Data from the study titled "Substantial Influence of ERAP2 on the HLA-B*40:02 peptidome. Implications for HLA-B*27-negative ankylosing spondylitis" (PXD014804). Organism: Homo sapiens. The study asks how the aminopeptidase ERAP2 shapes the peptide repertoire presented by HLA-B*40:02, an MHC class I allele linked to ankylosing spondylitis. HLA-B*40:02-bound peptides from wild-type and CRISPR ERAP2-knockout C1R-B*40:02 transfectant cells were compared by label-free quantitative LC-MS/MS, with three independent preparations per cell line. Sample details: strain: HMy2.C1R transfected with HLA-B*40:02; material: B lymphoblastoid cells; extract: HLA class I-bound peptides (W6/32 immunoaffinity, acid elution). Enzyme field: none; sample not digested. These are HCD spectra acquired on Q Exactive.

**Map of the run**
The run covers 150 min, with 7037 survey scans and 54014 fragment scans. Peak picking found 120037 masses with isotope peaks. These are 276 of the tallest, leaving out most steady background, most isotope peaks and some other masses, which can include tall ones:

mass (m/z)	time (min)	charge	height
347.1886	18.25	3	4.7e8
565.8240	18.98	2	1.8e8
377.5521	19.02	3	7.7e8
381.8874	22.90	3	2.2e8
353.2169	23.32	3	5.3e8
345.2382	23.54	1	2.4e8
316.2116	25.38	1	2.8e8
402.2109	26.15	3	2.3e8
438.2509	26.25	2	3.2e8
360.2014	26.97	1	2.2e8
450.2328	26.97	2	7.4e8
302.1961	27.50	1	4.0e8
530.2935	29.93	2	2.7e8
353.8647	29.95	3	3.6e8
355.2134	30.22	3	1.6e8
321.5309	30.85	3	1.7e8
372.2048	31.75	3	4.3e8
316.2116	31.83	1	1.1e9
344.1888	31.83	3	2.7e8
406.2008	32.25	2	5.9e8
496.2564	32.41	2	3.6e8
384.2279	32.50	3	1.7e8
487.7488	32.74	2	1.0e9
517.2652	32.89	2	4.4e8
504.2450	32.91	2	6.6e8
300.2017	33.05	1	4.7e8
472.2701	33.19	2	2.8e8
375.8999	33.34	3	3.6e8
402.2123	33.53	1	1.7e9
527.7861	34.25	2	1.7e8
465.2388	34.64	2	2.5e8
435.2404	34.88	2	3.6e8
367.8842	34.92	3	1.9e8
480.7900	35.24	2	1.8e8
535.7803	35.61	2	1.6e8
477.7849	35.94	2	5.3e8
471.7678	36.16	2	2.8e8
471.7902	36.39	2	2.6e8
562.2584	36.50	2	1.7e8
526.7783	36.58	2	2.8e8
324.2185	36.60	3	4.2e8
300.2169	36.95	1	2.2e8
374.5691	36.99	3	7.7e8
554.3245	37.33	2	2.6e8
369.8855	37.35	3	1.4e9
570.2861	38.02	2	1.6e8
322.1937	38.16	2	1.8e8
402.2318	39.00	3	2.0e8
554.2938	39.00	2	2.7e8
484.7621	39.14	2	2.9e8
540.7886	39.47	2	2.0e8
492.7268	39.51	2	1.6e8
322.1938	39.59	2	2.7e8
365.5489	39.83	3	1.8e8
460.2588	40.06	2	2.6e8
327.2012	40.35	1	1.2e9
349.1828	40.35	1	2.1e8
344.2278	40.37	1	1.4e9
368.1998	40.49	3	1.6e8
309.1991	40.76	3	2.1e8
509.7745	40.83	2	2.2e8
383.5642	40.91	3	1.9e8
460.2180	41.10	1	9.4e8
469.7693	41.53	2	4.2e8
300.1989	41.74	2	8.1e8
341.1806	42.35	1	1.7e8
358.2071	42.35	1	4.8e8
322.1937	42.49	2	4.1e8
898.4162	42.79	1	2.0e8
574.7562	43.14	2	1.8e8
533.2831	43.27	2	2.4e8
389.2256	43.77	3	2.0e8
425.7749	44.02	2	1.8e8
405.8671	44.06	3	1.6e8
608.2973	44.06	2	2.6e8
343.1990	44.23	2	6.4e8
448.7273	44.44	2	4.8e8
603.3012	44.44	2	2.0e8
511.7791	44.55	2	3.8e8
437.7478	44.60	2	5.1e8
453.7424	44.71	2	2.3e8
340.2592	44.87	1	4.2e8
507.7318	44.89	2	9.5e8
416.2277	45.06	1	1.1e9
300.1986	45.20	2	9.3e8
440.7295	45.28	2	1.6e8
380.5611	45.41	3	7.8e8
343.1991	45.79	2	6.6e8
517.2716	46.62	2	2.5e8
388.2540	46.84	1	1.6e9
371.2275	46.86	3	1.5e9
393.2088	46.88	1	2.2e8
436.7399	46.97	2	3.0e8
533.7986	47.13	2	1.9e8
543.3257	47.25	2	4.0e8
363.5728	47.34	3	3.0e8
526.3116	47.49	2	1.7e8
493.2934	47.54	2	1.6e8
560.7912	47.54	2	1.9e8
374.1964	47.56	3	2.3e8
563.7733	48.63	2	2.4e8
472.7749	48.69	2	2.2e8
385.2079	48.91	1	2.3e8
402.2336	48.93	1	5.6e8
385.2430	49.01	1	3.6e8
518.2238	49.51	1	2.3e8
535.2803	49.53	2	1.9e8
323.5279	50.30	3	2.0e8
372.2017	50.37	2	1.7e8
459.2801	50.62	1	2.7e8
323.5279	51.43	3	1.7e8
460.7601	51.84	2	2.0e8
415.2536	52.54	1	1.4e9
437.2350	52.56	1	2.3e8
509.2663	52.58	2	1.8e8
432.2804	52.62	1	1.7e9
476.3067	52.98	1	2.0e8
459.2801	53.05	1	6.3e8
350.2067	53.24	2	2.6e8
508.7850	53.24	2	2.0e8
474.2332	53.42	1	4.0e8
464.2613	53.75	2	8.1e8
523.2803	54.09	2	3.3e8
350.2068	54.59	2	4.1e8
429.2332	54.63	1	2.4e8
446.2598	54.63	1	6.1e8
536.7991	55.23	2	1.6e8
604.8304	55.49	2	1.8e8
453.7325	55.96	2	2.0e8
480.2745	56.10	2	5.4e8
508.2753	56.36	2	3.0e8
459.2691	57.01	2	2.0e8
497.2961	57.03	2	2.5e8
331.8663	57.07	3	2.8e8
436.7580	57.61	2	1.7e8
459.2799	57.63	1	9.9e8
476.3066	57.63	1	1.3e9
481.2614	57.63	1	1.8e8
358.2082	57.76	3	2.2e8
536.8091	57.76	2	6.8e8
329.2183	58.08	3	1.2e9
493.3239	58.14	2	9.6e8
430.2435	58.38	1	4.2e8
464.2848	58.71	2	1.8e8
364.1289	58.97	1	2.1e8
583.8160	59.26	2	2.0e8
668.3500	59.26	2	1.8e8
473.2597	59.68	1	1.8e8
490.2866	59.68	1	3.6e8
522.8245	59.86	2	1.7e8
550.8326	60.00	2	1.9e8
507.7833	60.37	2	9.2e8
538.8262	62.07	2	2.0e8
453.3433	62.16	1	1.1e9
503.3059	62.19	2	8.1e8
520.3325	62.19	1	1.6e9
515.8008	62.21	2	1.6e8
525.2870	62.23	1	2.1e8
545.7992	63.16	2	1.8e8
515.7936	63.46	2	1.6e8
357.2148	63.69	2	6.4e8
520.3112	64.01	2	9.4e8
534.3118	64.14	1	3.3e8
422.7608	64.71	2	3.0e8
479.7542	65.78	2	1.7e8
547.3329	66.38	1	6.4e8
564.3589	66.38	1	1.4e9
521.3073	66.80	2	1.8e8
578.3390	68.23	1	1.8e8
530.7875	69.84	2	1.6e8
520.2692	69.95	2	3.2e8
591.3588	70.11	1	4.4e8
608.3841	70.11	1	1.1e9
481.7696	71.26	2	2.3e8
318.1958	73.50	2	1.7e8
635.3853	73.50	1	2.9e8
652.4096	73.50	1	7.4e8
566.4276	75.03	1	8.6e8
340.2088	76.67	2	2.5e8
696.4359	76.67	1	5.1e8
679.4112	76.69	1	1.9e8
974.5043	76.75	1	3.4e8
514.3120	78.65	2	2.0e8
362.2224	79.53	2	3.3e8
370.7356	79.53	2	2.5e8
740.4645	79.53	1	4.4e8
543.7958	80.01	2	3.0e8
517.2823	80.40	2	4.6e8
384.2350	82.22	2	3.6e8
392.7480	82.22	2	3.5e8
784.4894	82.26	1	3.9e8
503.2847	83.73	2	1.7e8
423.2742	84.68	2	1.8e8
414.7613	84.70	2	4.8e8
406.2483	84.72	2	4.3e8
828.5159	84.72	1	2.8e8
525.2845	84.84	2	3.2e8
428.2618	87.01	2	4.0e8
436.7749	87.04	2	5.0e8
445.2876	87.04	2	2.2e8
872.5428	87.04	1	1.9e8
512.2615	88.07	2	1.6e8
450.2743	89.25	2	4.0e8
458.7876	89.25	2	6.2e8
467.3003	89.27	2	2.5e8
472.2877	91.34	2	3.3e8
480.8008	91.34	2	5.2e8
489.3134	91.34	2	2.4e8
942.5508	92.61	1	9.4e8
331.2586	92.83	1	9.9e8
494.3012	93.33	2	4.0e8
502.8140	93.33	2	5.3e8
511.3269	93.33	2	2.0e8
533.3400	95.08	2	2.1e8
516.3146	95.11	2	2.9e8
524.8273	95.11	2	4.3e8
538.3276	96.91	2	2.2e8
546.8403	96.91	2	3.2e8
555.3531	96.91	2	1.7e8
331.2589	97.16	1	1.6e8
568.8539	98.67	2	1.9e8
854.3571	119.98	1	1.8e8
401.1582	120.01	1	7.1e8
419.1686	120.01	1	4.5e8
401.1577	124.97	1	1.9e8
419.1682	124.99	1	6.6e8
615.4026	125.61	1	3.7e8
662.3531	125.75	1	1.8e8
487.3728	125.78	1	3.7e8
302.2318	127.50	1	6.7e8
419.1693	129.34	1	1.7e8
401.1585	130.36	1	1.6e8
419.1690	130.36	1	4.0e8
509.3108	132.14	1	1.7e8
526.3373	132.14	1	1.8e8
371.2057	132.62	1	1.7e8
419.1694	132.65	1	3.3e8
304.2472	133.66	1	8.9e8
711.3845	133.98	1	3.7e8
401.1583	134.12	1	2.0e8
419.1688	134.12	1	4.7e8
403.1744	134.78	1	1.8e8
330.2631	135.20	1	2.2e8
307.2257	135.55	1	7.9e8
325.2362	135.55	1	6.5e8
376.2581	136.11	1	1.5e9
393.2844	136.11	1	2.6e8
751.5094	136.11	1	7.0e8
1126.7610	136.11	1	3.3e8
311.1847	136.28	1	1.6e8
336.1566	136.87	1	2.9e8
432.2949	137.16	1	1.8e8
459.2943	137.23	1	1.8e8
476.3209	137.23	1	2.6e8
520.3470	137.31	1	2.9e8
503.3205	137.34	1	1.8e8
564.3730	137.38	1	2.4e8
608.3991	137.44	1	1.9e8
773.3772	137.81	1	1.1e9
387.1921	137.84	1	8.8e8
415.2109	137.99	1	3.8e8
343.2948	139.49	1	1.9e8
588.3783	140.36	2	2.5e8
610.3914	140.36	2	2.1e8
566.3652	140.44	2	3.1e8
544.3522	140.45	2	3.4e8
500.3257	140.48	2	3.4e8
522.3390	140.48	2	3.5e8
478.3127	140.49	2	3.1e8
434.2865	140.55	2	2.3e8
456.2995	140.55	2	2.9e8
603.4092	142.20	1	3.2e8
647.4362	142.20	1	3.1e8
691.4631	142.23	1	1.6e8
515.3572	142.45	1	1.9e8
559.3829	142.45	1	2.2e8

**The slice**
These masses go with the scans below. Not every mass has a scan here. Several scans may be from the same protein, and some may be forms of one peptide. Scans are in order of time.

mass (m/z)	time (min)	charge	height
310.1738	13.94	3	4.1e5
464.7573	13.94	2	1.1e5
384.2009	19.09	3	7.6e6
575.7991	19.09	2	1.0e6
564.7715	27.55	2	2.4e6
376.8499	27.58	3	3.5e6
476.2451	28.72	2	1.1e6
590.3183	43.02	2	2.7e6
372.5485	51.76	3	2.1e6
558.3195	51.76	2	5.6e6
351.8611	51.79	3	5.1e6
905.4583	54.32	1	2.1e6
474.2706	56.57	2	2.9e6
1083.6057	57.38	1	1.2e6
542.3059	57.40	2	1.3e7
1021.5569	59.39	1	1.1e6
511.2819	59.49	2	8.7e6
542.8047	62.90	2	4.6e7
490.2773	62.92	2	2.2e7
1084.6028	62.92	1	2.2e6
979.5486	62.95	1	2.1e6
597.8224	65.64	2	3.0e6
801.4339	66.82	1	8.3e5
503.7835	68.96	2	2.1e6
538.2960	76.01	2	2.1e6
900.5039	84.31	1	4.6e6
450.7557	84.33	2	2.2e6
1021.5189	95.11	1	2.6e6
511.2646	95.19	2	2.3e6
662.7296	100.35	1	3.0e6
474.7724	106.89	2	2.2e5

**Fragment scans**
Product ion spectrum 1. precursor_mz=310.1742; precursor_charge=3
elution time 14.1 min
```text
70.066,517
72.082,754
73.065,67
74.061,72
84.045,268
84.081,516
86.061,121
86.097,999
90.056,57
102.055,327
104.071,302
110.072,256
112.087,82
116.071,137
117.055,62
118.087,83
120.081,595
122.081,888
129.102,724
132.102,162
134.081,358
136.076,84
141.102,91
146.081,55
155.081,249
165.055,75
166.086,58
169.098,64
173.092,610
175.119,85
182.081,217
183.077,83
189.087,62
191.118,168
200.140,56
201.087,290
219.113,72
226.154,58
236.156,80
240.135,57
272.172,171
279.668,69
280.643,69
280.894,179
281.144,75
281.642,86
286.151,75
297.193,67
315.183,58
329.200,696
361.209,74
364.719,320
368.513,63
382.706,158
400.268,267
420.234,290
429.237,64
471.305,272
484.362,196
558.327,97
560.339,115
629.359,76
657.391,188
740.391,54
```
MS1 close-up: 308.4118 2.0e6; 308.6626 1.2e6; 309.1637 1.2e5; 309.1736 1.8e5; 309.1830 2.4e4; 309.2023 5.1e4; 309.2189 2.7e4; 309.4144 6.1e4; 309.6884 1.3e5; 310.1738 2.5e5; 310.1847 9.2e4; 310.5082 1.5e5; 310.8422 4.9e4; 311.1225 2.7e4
Rank 1: AEAPAKKDV (0.99)
From: Spliceosome RNA helicase DDX39B (DDX39B, Q13838)
Peak annotations:
mz,ion
118.087,y1 +V
361.209,y3 +KD
560.339,y5 +AK
657.391,y6 +P
329.200,y6^2+
364.719,y7^2+ +A
429.237,y8^2+ +E
201.087,b2 +AE
420.234,y8-18^2+
183.077,b2-18
173.092,a2
240.135,internal-APA
297.193,internal-PAK
70.066,P immonium
72.082,V immonium
84.045,E-18 immonium
84.081,K-17 immonium
102.055,E immonium

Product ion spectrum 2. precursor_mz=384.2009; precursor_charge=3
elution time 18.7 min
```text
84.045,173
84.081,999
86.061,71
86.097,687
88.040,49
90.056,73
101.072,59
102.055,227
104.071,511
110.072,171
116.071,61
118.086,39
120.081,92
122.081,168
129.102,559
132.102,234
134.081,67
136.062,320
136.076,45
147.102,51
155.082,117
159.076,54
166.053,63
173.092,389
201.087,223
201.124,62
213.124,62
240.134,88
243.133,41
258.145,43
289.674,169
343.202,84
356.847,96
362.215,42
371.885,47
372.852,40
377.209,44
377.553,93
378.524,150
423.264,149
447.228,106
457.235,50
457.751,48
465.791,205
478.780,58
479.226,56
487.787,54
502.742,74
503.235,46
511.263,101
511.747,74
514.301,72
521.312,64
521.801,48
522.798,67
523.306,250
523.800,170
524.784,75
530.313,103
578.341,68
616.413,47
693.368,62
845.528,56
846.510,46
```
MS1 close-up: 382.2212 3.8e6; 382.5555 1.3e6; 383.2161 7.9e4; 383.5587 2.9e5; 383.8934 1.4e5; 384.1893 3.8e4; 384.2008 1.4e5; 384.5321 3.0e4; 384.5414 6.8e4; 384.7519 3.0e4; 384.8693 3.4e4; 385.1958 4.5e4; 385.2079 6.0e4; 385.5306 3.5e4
Rank 1: KEAEDGFRKA (0.90)
From: Protein kinase C and casein kinase substrate in neurons protein 2 (PACSIN2, Q9UNF0) (or a close relative)
Peak annotations:
mz,ion
90.056,y1 +A
578.341,y5
289.674,y5^2+
693.368,y6 +D
447.228,y8^2+ +AE
511.747,y9^2+ +E
258.145,b2 +KE
201.124,y2-17
502.742,y9-18^2+
503.235,y9-17^2+
240.134,b2-18
378.524,precursor-17^3+
84.045,E-18 immonium
84.081,K-17 immonium
88.040,D immonium
102.055,E immonium
120.081,F immonium

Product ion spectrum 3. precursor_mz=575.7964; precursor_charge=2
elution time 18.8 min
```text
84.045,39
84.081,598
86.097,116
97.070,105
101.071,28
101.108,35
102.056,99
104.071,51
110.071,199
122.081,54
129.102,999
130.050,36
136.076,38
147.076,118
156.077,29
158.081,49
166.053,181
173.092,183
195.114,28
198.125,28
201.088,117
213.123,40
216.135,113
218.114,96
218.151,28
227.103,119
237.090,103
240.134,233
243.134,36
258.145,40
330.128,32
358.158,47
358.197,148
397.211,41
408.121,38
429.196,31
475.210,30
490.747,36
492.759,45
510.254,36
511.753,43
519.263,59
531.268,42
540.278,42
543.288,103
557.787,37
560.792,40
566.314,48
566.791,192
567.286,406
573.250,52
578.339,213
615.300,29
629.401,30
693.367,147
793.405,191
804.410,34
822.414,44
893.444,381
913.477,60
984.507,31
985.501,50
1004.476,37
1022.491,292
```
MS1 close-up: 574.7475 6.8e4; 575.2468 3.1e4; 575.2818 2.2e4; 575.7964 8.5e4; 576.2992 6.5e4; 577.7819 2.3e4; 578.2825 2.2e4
Same neutral mass as scan 2, in a different charge state and at about the same time. The peaks in common include that scan's b2, y5, y6 and y9^2+.
Rank 1: KEAEDGFRKA (0.99)
From: Protein kinase C and casein kinase substrate in neurons protein 2 (PACSIN2, Q9UNF0) (or a close relative)
Peak annotations:
mz,ion
218.151,y2 +KA
578.339,y5 +GFR
693.367,y6 +D
822.414,y7 +E
893.444,y8 +A
1022.491,y9 +E
511.753,y9^2+
258.145,b2 +KE
573.250,b5 +AED
531.268,b9^2+
804.410,y7-18
1004.476,y9-18
240.134,b2-18
101.108,a1
566.791,precursor-18^2+
567.286,precursor-17^2+
330.128,internal-EAE
84.045,E-18 immonium
84.081,K-17 immonium
102.056,E immonium

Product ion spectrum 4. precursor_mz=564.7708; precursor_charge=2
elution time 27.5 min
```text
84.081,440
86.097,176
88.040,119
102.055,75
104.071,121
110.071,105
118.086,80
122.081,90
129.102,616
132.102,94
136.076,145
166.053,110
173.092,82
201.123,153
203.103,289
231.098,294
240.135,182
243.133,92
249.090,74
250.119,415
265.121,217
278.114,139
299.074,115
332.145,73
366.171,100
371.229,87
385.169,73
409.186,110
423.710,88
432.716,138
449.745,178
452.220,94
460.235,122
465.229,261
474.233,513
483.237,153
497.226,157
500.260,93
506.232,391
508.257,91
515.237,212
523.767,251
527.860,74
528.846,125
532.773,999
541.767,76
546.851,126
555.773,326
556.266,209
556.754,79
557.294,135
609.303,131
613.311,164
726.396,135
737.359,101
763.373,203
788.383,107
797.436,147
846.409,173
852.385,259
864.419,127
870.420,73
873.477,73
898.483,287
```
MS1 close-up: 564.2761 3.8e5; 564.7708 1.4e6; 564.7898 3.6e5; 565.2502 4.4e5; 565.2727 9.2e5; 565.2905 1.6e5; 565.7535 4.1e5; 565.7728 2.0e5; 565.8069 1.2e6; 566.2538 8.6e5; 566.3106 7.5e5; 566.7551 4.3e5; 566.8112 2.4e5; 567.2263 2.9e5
Rank 1: KERGYETM[+15.9949]V (0.90)
From: Receptor expression-enhancing protein 3 (REEP3, Q6NUK4)
Peak annotations:
mz,ion
118.086,y1 +V
265.121,y2 +M[+15.9949]
366.171,y3 +T
763.373,b6
864.419,b7 +T
432.716,b7^2+
506.232,b8^2+ +M[+15.9949]
201.123,y2-64
240.135,b2-18
846.409,b7-18
423.710,b7-18^2+
497.226,b8-18^2+
532.773,precursor-64^2+
555.773,precursor-18^2+
556.266,precursor-17^2+
84.081,K-17 immonium
102.055,E immonium
136.076,Y immonium

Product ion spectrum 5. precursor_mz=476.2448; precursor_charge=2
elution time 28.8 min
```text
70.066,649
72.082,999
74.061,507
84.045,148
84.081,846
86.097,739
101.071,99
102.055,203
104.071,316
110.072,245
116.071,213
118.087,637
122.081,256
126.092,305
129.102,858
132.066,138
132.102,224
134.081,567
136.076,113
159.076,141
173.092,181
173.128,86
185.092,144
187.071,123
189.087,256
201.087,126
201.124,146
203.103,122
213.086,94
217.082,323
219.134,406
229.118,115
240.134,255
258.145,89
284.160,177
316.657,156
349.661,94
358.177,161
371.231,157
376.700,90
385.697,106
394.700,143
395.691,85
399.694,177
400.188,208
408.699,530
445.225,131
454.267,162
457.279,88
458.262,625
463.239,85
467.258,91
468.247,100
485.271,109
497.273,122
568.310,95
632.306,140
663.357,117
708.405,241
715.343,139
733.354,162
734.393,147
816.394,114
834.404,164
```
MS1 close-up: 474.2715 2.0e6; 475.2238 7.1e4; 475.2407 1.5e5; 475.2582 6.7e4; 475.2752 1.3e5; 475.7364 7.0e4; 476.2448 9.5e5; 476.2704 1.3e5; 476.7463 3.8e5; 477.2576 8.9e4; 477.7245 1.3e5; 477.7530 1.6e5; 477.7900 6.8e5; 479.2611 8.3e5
Rank 1: KEINM[+15.9949]TTV (0.99)
From: DNA replication ATP-dependent helicase/nuclease DNA2 (DNA2, P51530)
Peak annotations:
mz,ion
118.087,y1 +V
219.134,y2 +T
258.145,b2 +KE
371.231,b3 +I
485.271,b4 +N
632.306,b5 +M[+15.9949]
316.657,b5^2+
733.354,b6 +T
834.404,b7 +T
201.124,y2-18
240.134,b2-18
467.258,b4-18
468.247,b4-17
568.310,b5-64
715.343,b6-18
358.177,b6-18^2+
816.394,b7-18
408.699,b7-18^2+
457.279,a4
72.082,V immonium
74.061,T immonium
84.045,E-18 immonium
84.081,K-17 immonium
86.097,L/I immonium
102.055,E immonium

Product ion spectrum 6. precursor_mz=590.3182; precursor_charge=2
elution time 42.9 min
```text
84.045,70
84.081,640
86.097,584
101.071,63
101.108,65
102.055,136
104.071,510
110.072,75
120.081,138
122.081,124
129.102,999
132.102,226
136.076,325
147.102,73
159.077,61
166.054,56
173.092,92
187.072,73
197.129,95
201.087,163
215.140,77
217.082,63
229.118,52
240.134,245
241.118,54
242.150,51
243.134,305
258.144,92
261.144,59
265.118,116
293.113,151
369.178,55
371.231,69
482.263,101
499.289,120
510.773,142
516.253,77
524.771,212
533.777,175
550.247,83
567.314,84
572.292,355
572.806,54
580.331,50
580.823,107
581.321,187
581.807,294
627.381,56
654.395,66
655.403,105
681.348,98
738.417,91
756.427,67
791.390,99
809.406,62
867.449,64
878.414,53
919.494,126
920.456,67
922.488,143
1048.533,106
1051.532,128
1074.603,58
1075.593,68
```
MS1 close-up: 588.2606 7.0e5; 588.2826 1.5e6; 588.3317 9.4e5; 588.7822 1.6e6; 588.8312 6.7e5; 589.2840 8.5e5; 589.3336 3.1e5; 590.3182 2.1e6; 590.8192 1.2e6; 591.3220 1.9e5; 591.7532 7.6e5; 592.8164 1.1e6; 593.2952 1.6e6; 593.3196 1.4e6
Rank 1: KELQKEYEI (0.99)
From: Golgin subfamily B member 1 (GOLGB1, Q14789)
Peak annotations:
mz,ion
132.102,y1 +I
261.144,y2 +E
681.348,y5 +KEY
809.406,y6 +Q
922.488,y7 +L
1051.532,y8 +E
258.144,b2 +KE
371.231,b3 +L
499.289,b4 +Q
627.381,b5 +K
756.427,b6 +E
919.494,b7 +Y
1048.533,b8 +E
524.771,b8^2+
243.134,y2-18
791.390,y6-18
240.134,b2-18
241.118,b2-17
482.263,b4-17
738.417,b6-18
516.253,b8-17^2+
101.108,a1
581.807,precursor-17^2+
242.150,internal-LQ
265.118,internal-EY-28
293.113,internal-EY
84.045,E-18 immonium
84.081,K-17 immonium
86.097,L/I immonium
101.071,Q immonium
102.055,E immonium
136.076,Y immonium

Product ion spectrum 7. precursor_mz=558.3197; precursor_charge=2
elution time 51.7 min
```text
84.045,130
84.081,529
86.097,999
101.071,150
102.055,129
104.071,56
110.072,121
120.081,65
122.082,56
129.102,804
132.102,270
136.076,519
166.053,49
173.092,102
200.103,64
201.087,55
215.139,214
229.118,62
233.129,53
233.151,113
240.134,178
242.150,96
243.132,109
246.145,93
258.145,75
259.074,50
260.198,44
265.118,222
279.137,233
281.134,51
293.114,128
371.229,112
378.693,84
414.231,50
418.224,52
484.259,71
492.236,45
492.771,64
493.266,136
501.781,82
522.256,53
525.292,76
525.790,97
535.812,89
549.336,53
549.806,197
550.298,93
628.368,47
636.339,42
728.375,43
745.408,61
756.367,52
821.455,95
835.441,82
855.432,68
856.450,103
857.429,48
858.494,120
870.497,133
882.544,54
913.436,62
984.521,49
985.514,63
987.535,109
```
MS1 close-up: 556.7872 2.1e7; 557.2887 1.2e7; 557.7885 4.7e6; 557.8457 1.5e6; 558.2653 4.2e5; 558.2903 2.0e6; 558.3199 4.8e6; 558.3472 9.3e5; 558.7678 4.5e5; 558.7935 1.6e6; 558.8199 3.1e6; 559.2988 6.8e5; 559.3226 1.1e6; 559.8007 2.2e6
Rank 1: KEIKELENL (0.99)
From: Golgin subfamily B member 1 (GOLGB1, Q14789)
Peak annotations:
mz,ion
132.102,y1 +L
246.145,y2 +N
745.408,y6
858.494,y7 +I
987.535,y8 +E
258.145,b2 +KE
371.229,b3 +I
628.368,b5 +KE
870.497,b7 +LE
492.771,b8^2+ +N
229.118,y2-17
728.375,y6-17
240.134,b2-18
484.259,b8-17^2+
549.806,precursor-17^2+
84.045,E-18 immonium
84.081,K-17 immonium
86.097,L/I immonium
102.055,E immonium

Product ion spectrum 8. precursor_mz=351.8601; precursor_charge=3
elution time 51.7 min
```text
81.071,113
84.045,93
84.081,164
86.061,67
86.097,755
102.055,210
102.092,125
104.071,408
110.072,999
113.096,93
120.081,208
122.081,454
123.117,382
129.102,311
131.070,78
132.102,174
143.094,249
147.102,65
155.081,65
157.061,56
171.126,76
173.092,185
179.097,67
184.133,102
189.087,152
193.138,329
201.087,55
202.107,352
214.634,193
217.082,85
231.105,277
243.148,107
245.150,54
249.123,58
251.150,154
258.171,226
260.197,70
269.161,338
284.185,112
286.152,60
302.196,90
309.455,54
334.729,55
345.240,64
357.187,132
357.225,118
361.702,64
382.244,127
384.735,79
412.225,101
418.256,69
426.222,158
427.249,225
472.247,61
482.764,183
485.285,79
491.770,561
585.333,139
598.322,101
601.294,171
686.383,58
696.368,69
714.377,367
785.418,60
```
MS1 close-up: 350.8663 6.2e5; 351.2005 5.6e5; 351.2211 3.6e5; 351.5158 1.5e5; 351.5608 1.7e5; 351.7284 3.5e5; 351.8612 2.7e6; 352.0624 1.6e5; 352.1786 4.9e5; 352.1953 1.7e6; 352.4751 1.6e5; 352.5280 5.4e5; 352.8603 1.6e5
Rank 1: AERVSELHL (0.99)
From: Protein kinase C and casein kinase substrate in neurons protein 2 (PACSIN2, Q9UNF0)
Peak annotations:
mz,ion
132.102,y1 +L
269.161,y2 +H
382.244,y3 +L
598.322,y5 +SE
427.249,y7^2+ +RV
491.770,y8^2+ +E
201.087,b2 +AE
357.187,b3 +R
179.097,b3^2+
785.418,b7
251.150,y2-18
482.764,y8-18^2+
173.092,a2
84.045,E-18 immonium
86.097,L/I immonium
102.055,E immonium
110.072,H immonium

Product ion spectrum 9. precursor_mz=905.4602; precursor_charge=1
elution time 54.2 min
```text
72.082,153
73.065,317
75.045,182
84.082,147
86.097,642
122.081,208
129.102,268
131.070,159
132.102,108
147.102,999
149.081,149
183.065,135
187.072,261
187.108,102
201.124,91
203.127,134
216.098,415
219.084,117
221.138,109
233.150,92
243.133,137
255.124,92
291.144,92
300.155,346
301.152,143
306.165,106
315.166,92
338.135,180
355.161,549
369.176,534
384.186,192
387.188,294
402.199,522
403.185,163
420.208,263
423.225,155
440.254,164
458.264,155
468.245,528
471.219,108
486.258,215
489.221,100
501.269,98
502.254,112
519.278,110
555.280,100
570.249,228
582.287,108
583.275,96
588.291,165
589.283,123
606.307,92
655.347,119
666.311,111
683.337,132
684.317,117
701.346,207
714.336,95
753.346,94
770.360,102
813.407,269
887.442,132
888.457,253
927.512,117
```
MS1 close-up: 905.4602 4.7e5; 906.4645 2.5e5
Rank 1: GEISVNTSV (0.99)
From: Importin-4 (IPO4, Q8TEX9)
Peak annotations:
mz,ion
306.165,y3 +TSV
420.208,y4 +N
519.278,y5 +V
606.307,y6 +S
187.072,b2 +GE
300.155,b3 +I
387.188,b4 +S
486.258,b5 +V
701.346,b7 +NT
187.108,y2-18
402.199,y4-18
403.185,y4-17
501.269,y5-18
502.254,y5-17
589.283,y6-17
369.176,b4-18
468.245,b5-18
582.287,b6-18
583.275,b6-17
683.337,b7-18
684.317,b7-17
458.264,a5
887.442,precursor-18
201.124,internal-IS
216.098,internal-NT
243.133,internal-EI
301.152,internal-SVN
315.166,internal-VNT
72.082,V immonium
86.097,L/I immonium

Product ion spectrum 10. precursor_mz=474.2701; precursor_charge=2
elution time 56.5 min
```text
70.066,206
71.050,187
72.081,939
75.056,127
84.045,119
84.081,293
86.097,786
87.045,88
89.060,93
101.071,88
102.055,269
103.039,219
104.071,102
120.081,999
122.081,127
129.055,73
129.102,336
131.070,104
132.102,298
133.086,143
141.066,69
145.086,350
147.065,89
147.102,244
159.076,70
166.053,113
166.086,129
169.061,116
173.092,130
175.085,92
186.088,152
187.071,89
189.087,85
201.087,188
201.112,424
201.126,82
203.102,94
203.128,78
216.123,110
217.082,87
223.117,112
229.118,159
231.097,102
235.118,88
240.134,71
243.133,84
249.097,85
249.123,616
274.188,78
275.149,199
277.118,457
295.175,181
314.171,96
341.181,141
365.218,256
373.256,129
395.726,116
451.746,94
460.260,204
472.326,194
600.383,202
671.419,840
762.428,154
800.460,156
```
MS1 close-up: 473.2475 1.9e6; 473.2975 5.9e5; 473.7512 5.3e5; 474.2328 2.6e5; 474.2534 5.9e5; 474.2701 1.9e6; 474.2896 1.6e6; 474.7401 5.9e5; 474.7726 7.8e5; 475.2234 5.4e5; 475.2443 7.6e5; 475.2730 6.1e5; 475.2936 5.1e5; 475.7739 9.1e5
Rank 1: FEAQVVRV (0.99)
From: E3 ubiquitin-protein ligase UHRF1 (UHRF1, Q96T88)
Peak annotations:
mz,ion
274.188,y2 +RV
373.256,y3 +V
472.326,y4 +V
600.383,y5 +Q
671.419,y6 +A
800.460,y7 +E
277.118,b2 +FE
249.123,a2
72.081,V immonium
84.045,E-18 immonium
101.071,Q immonium
102.055,E immonium
120.081,F immonium

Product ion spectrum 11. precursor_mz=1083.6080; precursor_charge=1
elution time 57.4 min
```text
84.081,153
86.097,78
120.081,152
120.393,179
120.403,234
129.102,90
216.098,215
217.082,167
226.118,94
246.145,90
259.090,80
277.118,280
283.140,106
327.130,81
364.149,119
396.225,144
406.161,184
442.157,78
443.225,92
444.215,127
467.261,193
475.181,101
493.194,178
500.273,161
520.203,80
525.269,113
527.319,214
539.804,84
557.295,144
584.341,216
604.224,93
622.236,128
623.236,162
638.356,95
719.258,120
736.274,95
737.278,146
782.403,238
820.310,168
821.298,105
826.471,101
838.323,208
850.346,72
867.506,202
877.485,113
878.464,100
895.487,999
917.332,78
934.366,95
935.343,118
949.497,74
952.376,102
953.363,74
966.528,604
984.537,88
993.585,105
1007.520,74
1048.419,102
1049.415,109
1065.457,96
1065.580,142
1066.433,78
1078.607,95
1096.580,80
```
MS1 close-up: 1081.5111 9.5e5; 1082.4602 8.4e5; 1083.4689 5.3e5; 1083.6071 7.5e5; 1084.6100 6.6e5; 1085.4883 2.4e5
Rank 1: KELEGPQIAV (0.99)
From: ADP-ribosylation factor-binding protein GGA3 (GGA3, Q9NZ52)
Peak annotations:
mz,ion
527.319,y5
584.341,y6 +G
826.471,y8 +LE
500.273,b4
557.295,b5 +G
782.403,b7 +PQ
895.487,b8 +I
966.528,b9 +A
877.485,b8-18
878.464,b8-17
949.497,b9-17
283.140,internal-GPQ
396.225,internal-GPQI
84.081,K-17 immonium
86.097,L/I immonium

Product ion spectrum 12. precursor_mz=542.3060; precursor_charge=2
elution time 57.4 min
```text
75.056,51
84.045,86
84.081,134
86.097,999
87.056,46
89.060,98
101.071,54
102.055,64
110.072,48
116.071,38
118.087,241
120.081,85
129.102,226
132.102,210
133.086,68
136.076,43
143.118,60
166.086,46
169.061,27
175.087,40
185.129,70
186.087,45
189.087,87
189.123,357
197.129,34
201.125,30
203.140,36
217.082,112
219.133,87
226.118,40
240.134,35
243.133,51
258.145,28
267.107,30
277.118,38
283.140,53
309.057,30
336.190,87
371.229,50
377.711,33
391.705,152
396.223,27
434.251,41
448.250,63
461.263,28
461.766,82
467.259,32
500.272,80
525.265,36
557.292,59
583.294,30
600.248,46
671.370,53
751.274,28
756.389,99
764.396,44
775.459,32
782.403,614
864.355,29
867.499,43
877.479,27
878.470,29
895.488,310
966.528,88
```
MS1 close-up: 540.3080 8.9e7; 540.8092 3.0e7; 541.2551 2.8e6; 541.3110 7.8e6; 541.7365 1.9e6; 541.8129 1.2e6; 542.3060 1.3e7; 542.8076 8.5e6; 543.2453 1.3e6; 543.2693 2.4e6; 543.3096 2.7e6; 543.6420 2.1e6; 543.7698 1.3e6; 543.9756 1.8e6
Same neutral mass as scan 11, in a different charge state and at about the same time. Shared peaks include that scan's b4, b5, b7, b8 and b9.
Rank 1: KELEGPQIAV (0.99)
From: ADP-ribosylation factor-binding protein GGA3 (GGA3, Q9NZ52)
Peak annotations:
mz,ion
118.087,y1 +V
189.123,y2 +A
258.145,b2 +KE
371.229,b3 +L
500.272,b4 +E
557.292,b5 +G
782.403,b7 +PQ
391.705,b7^2+
895.488,b8 +I
448.250,b8^2+
966.528,b9 +A
240.134,b2-18
764.396,b7-18
877.479,b8-18
878.470,b8-17
867.499,a8
185.129,internal-IA
226.118,internal-PQ
243.133,internal-EL
283.140,internal-GPQ
396.223,internal-GPQI
84.045,E-18 immonium
84.081,K-17 immonium
86.097,L/I immonium
101.071,Q immonium
102.055,E immonium

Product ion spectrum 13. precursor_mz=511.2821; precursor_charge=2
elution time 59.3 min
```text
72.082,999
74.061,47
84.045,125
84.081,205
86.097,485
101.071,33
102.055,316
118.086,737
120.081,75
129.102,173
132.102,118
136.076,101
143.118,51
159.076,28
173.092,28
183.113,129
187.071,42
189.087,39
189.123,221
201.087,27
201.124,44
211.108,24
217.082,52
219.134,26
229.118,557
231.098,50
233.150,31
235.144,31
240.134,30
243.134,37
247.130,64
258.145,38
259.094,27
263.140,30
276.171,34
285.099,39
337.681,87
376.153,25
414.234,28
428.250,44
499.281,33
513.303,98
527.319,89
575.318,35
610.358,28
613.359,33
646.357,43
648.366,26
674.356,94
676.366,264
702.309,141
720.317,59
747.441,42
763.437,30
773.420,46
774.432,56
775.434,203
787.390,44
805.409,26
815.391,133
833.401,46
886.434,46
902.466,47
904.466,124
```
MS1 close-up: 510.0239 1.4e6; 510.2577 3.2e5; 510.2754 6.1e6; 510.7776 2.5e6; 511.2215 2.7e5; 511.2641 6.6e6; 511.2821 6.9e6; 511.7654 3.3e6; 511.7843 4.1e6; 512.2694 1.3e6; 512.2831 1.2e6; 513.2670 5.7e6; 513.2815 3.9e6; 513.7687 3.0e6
Rank 1: KEGVVYVEV (0.99)
From: Adenosine deaminase (ADA, P00813)
Peak annotations:
mz,ion
118.086,y1 +V
247.130,y2 +E
258.145,b2 +KE
414.234,b4 +GV
513.303,b5 +V
676.366,b6 +Y
775.434,b7 +V
229.118,y2-18
240.134,b2-18
747.441,a7
159.076,internal-EG-28
187.071,internal-EG
235.144,internal-VY-28
263.140,internal-VY
72.082,V immonium
84.045,E-18 immonium
84.081,K-17 immonium
102.055,E immonium
136.076,Y immonium
Probably mixed in: KEGLVM[+15.9949]VEV, 2+, precursor 510.28. Ions: b4 428.250, b5 527.319, b6 674.356, b7 773.420, b8 902.466

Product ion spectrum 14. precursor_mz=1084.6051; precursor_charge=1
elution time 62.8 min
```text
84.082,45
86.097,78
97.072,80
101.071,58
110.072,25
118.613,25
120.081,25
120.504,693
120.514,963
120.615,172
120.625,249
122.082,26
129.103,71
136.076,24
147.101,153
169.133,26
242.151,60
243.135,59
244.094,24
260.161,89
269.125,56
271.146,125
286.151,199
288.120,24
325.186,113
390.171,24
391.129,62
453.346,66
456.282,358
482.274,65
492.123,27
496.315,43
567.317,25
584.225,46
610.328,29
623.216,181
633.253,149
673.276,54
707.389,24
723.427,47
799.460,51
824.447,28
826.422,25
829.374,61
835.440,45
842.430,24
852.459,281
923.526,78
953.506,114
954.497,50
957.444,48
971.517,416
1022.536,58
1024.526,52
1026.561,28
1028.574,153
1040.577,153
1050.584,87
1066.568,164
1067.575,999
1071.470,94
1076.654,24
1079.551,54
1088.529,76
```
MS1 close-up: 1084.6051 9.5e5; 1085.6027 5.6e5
Rank 1: REPVQLETL (0.99)
From: Small nuclear ribonucleoprotein Sm D1 (SNRPD1, P62314)
Peak annotations:
mz,ion
799.460,y7
286.151,b2 +RE
482.274,b4 +PV
610.328,b5 +Q
852.459,b7 +LE
953.506,b8 +T
835.440,b7-17
1067.575,precursor-17
325.186,internal-PVQ
567.317,internal-PVQLE
86.097,L/I immonium
101.071,Q immonium

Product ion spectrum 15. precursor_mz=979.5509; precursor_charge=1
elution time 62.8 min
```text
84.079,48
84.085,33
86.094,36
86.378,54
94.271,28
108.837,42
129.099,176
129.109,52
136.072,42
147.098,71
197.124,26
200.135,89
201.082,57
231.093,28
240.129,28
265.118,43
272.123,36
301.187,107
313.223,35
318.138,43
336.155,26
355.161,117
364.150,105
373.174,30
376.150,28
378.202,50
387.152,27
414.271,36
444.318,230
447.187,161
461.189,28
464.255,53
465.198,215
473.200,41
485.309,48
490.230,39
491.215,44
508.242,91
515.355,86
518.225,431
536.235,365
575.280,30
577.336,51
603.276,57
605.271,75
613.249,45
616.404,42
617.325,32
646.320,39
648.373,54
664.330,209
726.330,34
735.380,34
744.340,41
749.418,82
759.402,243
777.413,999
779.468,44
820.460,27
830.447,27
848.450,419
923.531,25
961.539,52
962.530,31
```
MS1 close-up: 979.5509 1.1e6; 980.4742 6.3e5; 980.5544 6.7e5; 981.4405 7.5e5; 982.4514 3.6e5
Rank 1: AEYTAKIAL (0.99)
From: Ezrin (EZR, P15311)
Peak annotations:
mz,ion
444.318,y4
515.355,y5 +A
616.404,y6 +T
779.468,y7 +Y
364.150,b3 +AEY
465.198,b4 +T
536.235,b5 +A
664.330,b6 +K
777.413,b7 +I
848.450,b8 +A
447.187,b4-18
518.225,b5-18
646.320,b6-18
759.402,b7-18
830.447,b8-18
336.155,a3
508.242,a5
749.418,a7
820.460,a8
961.539,precursor-18
265.118,internal-YT
301.187,internal-TAK
313.223,internal-AKI
414.271,internal-TAKI
86.094,L/I immonium

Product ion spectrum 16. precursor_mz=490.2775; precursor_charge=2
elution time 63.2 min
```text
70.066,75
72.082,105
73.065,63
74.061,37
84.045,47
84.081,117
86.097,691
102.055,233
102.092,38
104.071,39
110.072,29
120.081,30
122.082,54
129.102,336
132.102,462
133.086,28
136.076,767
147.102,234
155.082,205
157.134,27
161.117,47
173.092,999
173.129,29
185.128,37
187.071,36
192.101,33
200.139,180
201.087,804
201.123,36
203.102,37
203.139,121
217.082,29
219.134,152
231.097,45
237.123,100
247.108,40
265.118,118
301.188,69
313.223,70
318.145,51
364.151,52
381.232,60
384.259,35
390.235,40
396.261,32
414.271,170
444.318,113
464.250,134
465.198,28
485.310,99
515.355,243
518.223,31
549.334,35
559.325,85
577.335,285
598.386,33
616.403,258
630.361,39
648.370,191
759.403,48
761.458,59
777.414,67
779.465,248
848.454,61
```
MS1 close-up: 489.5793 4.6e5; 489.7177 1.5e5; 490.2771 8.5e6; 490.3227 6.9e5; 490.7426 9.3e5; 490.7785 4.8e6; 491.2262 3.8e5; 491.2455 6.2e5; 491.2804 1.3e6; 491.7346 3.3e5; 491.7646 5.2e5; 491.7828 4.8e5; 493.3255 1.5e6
The same neutral mass as scan 15, at another charge and at about the same time. The peaks in common include that scan's b3, b4, b7, b8, y4, y5, y6 and y7.
Rank 1: AEYTAKIAL (0.99)
From: Ezrin (EZR, P15311)
Peak annotations:
mz,ion
132.102,y1 +L
203.139,y2 +A
444.318,y4 +KI
515.355,y5 +A
616.403,y6 +T
779.465,y7 +Y
390.235,y7^2+
201.087,b2 +AE
364.151,b3 +Y
465.198,b4 +T
777.414,b7 +AKI
848.454,b8 +A
185.128,y2-18
598.386,y6-18
761.458,y7-18
381.232,y7-18^2+
518.223,b5-18
759.403,b7-18
173.092,a2
200.139,internal-AK
237.123,internal-YT-28
247.108,internal-YT-18
265.118,internal-YT
301.188,internal-TAK
313.223,internal-AKI
384.259,internal-AKIA
414.271,internal-TAKI
464.250,internal-YTAK
74.061,T immonium
84.045,E-18 immonium
84.081,K-17 immonium
86.097,L/I immonium
102.055,E immonium
136.076,Y immonium

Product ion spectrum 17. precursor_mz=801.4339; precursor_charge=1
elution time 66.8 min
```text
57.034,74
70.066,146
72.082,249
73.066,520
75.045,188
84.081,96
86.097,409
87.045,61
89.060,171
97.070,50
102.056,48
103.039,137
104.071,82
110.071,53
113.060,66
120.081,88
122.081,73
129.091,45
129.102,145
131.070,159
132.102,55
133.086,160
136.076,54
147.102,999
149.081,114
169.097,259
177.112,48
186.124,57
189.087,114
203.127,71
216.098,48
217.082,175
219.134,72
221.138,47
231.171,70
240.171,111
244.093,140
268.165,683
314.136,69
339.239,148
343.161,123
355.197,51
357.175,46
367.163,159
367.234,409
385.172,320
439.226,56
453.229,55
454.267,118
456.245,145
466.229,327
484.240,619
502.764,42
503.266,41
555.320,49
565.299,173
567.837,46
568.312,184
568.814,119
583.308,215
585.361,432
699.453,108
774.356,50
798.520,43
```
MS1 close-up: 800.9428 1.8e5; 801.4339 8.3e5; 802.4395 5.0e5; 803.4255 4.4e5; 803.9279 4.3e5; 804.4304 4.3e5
Rank 1: SEPAVVSL (0.99)
From: Phosphatidylinositol-3,5-bisphosphate 3-phosphatase MTMR6 (MTMR6, Q9Y217)
Peak annotations:
mz,ion
132.102,y1 +L
219.134,y2 +S
585.361,y6
217.082,b2 +SE
314.136,b3 +P
385.172,b4 +A
484.240,b5 +V
583.308,b6 +V
367.163,b4-18
466.229,b5-18
565.299,b6-18
189.087,a2
357.175,a4
456.245,a5
268.165,internal-PAV
367.234,internal-PAVV
454.267,internal-PAVVS
70.066,P immonium
72.082,V immonium
86.097,L/I immonium
102.056,E immonium

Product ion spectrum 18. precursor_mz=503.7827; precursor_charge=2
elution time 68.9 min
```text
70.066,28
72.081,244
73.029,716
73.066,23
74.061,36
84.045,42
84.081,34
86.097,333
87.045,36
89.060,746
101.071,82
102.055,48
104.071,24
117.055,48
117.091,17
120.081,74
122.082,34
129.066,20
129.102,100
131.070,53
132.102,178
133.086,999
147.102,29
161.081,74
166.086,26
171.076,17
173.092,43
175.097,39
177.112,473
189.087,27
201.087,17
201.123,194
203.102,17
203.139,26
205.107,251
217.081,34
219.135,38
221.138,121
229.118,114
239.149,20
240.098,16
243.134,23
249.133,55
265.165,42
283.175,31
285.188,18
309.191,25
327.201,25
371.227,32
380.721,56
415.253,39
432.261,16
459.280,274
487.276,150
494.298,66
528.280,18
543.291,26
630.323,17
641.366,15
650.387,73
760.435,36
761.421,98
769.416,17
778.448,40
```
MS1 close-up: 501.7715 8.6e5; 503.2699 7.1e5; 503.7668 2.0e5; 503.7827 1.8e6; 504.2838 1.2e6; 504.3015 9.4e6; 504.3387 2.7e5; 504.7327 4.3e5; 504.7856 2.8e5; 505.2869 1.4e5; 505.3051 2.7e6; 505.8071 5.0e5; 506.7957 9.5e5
Rank 1: VEQGVKFSL (0.99)
From: Transmembrane emp24 domain-containing protein 3 (TMED3, Q9Y3Q3)
Peak annotations:
mz,ion
132.102,y1 +L
219.135,y2 +S
494.298,y4 +KF
650.387,y6 +GV
778.448,y7 +Q
229.118,b2 +VE
641.366,b6
760.435,y7-18
761.421,y7-17
380.721,y7-18^2+
201.123,a2
432.261,internal-GVKF
72.081,V immonium
84.045,E-18 immonium
84.081,K-17 immonium
86.097,L/I immonium
101.071,Q immonium
102.055,E immonium
120.081,F immonium

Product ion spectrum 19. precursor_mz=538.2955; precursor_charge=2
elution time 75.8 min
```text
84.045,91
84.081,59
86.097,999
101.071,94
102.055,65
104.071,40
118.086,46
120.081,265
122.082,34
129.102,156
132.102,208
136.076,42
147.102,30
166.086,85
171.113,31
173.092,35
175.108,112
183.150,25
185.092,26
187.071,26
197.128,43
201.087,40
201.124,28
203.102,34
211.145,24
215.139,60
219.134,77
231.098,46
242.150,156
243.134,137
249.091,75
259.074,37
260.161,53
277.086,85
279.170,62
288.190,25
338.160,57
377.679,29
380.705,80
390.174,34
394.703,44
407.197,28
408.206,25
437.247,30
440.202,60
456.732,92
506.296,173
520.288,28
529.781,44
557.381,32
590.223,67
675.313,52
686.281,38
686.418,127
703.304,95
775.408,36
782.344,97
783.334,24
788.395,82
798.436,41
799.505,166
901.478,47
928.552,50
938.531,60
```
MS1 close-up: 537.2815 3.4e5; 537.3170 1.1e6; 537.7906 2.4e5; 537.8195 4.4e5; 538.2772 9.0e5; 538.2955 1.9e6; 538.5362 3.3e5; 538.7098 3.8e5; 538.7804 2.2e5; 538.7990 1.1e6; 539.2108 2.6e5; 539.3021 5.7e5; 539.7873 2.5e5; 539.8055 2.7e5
Rank 1: M[+15.9949]EIERILGV (0.99)
From: Cytoplasmic dynein 1 heavy chain 1 (DYNC1H1, Q14204)
Peak annotations:
mz,ion
118.086,y1 +V
175.108,y2 +G
288.190,y3 +L
557.381,y5 +RI
686.418,y6 +E
799.505,y7 +I
928.552,y8 +E
277.086,b2 +M[+15.9949]E
390.174,b3 +I
675.313,b5 +ER
338.160,b5^2+
788.395,b6 +I
394.703,b6^2+
901.478,b7 +L
259.074,b2-18
249.091,a2
506.296,precursor-64^2+
529.781,precursor-17^2+
171.113,internal-LG
215.139,internal-EI-28
243.134,internal-EI
84.045,E-18 immonium
86.097,L/I immonium
102.055,E immonium

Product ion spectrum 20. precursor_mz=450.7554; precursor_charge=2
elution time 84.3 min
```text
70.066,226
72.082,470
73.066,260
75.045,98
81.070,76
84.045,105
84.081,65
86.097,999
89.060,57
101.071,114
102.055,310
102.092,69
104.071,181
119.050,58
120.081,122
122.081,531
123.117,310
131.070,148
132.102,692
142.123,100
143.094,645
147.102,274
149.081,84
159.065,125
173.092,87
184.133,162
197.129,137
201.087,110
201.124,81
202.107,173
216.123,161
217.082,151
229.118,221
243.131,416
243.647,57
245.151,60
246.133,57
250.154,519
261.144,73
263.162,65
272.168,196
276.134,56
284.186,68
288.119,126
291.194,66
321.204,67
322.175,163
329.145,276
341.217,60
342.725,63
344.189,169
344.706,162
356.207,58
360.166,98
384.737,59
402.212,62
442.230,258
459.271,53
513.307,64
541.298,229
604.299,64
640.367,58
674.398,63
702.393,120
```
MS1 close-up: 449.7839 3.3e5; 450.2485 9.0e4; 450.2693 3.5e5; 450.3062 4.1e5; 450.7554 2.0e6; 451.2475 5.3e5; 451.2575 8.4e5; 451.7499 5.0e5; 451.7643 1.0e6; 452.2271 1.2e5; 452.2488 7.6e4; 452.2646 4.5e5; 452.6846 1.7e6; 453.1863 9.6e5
Rank 1: AEQLVVEL (0.98)
From: Golgin subfamily B member 1 (GOLGB1, Q14789)
Peak annotations:
mz,ion
132.102,y1 +L
261.144,y2 +E
201.087,b2 +AE
329.145,b3 +Q
442.230,b4 +L
541.298,b5 +V
640.367,b6 +V
243.131,y2-18
173.092,a2
513.307,a5
341.217,internal-QLV
72.082,V immonium
84.045,E-18 immonium
86.097,L/I immonium
101.071,Q immonium
102.055,E immonium

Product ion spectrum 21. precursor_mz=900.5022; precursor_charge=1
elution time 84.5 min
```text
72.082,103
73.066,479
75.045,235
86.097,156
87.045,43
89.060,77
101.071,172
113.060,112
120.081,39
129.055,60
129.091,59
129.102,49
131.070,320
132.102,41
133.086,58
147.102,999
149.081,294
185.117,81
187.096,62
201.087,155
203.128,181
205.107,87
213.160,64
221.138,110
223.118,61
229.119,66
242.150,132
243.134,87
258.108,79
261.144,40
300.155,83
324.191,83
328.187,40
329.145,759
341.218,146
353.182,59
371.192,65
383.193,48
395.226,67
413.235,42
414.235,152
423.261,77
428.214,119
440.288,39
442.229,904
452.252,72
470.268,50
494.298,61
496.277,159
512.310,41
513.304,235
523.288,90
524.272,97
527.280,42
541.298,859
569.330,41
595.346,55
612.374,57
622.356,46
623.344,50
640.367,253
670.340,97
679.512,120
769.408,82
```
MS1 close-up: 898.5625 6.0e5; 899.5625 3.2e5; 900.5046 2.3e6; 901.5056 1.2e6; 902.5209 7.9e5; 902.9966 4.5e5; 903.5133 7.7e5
The same neutral mass as scan 20, in a different charge state and at about the same time. The peaks in common include that scan's b2, b3, b4, b5, b6, y1 and y2.
Rank 1: AEQLVVEL (0.99)
From: Golgin subfamily B member 1 (GOLGB1, Q14789)
Peak annotations:
mz,ion
132.102,y1 +L
261.144,y2 +E
201.087,b2 +AE
329.145,b3 +Q
442.229,b4 +L
541.298,b5 +V
640.367,b6 +V
769.408,b7 +E
243.134,y2-18
523.288,b5-18
524.272,b5-17
622.356,b6-18
623.344,b6-17
414.235,a4
513.304,a5
612.374,a6
328.187,internal-VVE
341.218,internal-QLV
353.182,internal-EQL-18
371.192,internal-EQL
440.288,internal-QLVV
72.082,V immonium
86.097,L/I immonium
101.071,Q immonium

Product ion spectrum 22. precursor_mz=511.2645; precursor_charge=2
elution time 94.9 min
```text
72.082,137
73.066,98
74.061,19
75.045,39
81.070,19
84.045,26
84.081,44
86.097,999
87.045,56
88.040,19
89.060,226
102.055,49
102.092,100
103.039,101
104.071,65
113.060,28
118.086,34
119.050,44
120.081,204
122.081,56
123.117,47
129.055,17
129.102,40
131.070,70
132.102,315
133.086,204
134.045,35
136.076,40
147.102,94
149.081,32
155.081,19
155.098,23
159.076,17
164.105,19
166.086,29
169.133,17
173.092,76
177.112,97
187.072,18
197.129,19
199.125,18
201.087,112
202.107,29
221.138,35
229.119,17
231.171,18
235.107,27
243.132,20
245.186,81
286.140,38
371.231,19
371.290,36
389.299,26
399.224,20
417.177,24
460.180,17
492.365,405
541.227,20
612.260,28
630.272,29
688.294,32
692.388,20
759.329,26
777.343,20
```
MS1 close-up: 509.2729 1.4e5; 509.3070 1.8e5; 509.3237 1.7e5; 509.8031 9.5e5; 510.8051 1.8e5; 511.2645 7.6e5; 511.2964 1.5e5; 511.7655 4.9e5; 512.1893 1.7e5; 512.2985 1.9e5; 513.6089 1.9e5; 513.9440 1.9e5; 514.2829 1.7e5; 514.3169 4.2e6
Rank 1: AEVDGASFLL (0.90)
From: Protection of telomeres protein 1 (POT1, Q9NUX5)
Peak annotations:
mz,ion
132.102,y1 +L
245.186,y2 +L
201.087,b2 +AE
630.272,b7
777.343,b8 +F
612.260,b7-18
759.329,b8-18
173.092,a2
159.076,internal-AS
229.119,internal-EV
235.107,internal-SF
72.082,V immonium
84.045,E-18 immonium
86.097,L/I immonium
88.040,D immonium
102.055,E immonium
120.081,F immonium

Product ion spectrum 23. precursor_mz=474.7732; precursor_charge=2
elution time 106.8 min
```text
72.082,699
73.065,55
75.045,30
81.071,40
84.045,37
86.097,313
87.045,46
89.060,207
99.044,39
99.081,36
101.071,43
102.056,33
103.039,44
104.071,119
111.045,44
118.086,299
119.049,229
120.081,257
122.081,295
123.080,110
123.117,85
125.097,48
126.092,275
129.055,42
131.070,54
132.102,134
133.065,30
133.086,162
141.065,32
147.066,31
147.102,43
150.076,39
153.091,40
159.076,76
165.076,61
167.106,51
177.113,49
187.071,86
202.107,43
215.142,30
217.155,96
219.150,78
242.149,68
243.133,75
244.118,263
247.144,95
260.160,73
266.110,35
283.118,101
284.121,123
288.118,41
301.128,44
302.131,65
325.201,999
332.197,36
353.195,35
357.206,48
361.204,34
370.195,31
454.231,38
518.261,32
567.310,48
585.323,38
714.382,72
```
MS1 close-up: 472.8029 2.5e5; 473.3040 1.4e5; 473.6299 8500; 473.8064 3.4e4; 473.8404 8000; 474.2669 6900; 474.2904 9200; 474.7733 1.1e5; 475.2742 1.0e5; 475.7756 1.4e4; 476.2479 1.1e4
Rank 1: GETIALFVV (0.80)
From: Transmembrane emp24 domain-containing protein 3 (TMED3, Q9Y3Q3), if the peptide is right
Peak annotations:
mz,ion
118.086,y1 +V
217.155,y2 +V
187.071,b2 +GE
288.118,b3 +T
585.323,b6 +IAL
454.231,b5-18
567.310,b6-18
714.382,b7-18
159.076,a2
332.197,internal-ALF
72.082,V immonium
84.045,E-18 immonium
86.097,L/I immonium
102.056,E immonium
120.081,F immonium

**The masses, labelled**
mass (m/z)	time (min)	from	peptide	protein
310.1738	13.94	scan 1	AEAPAKKDV	DDX39B
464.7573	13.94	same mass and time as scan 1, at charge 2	AEAPAKKDV	DDX39B
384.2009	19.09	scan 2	KEAEDGFRKA	PACSIN2 (or a close relative)
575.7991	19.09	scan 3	KEAEDGFRKA	PACSIN2 (or a close relative)
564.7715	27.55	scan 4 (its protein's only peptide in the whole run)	KERGYETM[+15.9949]V	REEP3 (rests on one peptide)
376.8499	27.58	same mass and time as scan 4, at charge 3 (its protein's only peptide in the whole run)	KERGYETM[+15.9949]V	REEP3 (rests on one peptide)
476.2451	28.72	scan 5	KEINM[+15.9949]TTV	DNA2
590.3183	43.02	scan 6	KELQKEYEI	GOLGB1
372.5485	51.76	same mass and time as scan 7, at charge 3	KEIKELENL	GOLGB1
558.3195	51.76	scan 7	KEIKELENL	GOLGB1
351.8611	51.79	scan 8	AERVSELHL	PACSIN2
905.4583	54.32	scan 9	GEISVNTSV	IPO4
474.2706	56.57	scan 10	FEAQVVRV	UHRF1
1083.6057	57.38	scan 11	KELEGPQIAV	GGA3
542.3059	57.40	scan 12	KELEGPQIAV	GGA3
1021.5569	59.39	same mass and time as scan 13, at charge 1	KEGVVYVEV	ADA
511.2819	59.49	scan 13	KEGVVYVEV	ADA
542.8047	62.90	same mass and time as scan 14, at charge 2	REPVQLETL	SNRPD1
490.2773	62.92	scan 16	AEYTAKIAL	EZR
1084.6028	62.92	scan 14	REPVQLETL	SNRPD1
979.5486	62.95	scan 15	AEYTAKIAL	EZR
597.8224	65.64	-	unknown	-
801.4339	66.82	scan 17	SEPAVVSL	MTMR6
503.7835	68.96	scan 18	VEQGVKFSL	TMED3
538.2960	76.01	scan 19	M[+15.9949]EIERILGV	DYNC1H1
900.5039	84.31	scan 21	AEQLVVEL	GOLGB1
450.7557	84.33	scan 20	AEQLVVEL	GOLGB1
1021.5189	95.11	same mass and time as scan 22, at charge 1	AEVDGASFLL	POT1
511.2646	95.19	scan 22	AEVDGASFLL	POT1
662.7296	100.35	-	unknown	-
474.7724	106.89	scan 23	GETIALFVV (uncertain)	TMED3, if the peptide is right

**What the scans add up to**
- Scans 2, 3 and 8: 2 peptides of Protein kinase C and casein kinase substrate in neurons protein 2 (PACSIN2, Q9UNF0). These scans cover residues 90-98 and 132-141 of its 486 residues. 1 of the peptides could also come from a close relative.
- Scans 6, 7, 20 and 21: 3 peptides of Golgin subfamily B member 1 (GOLGB1, Q14789). These scans cover residues 57-64, 1609-1617 and 2408-2416 of its 3259 residues.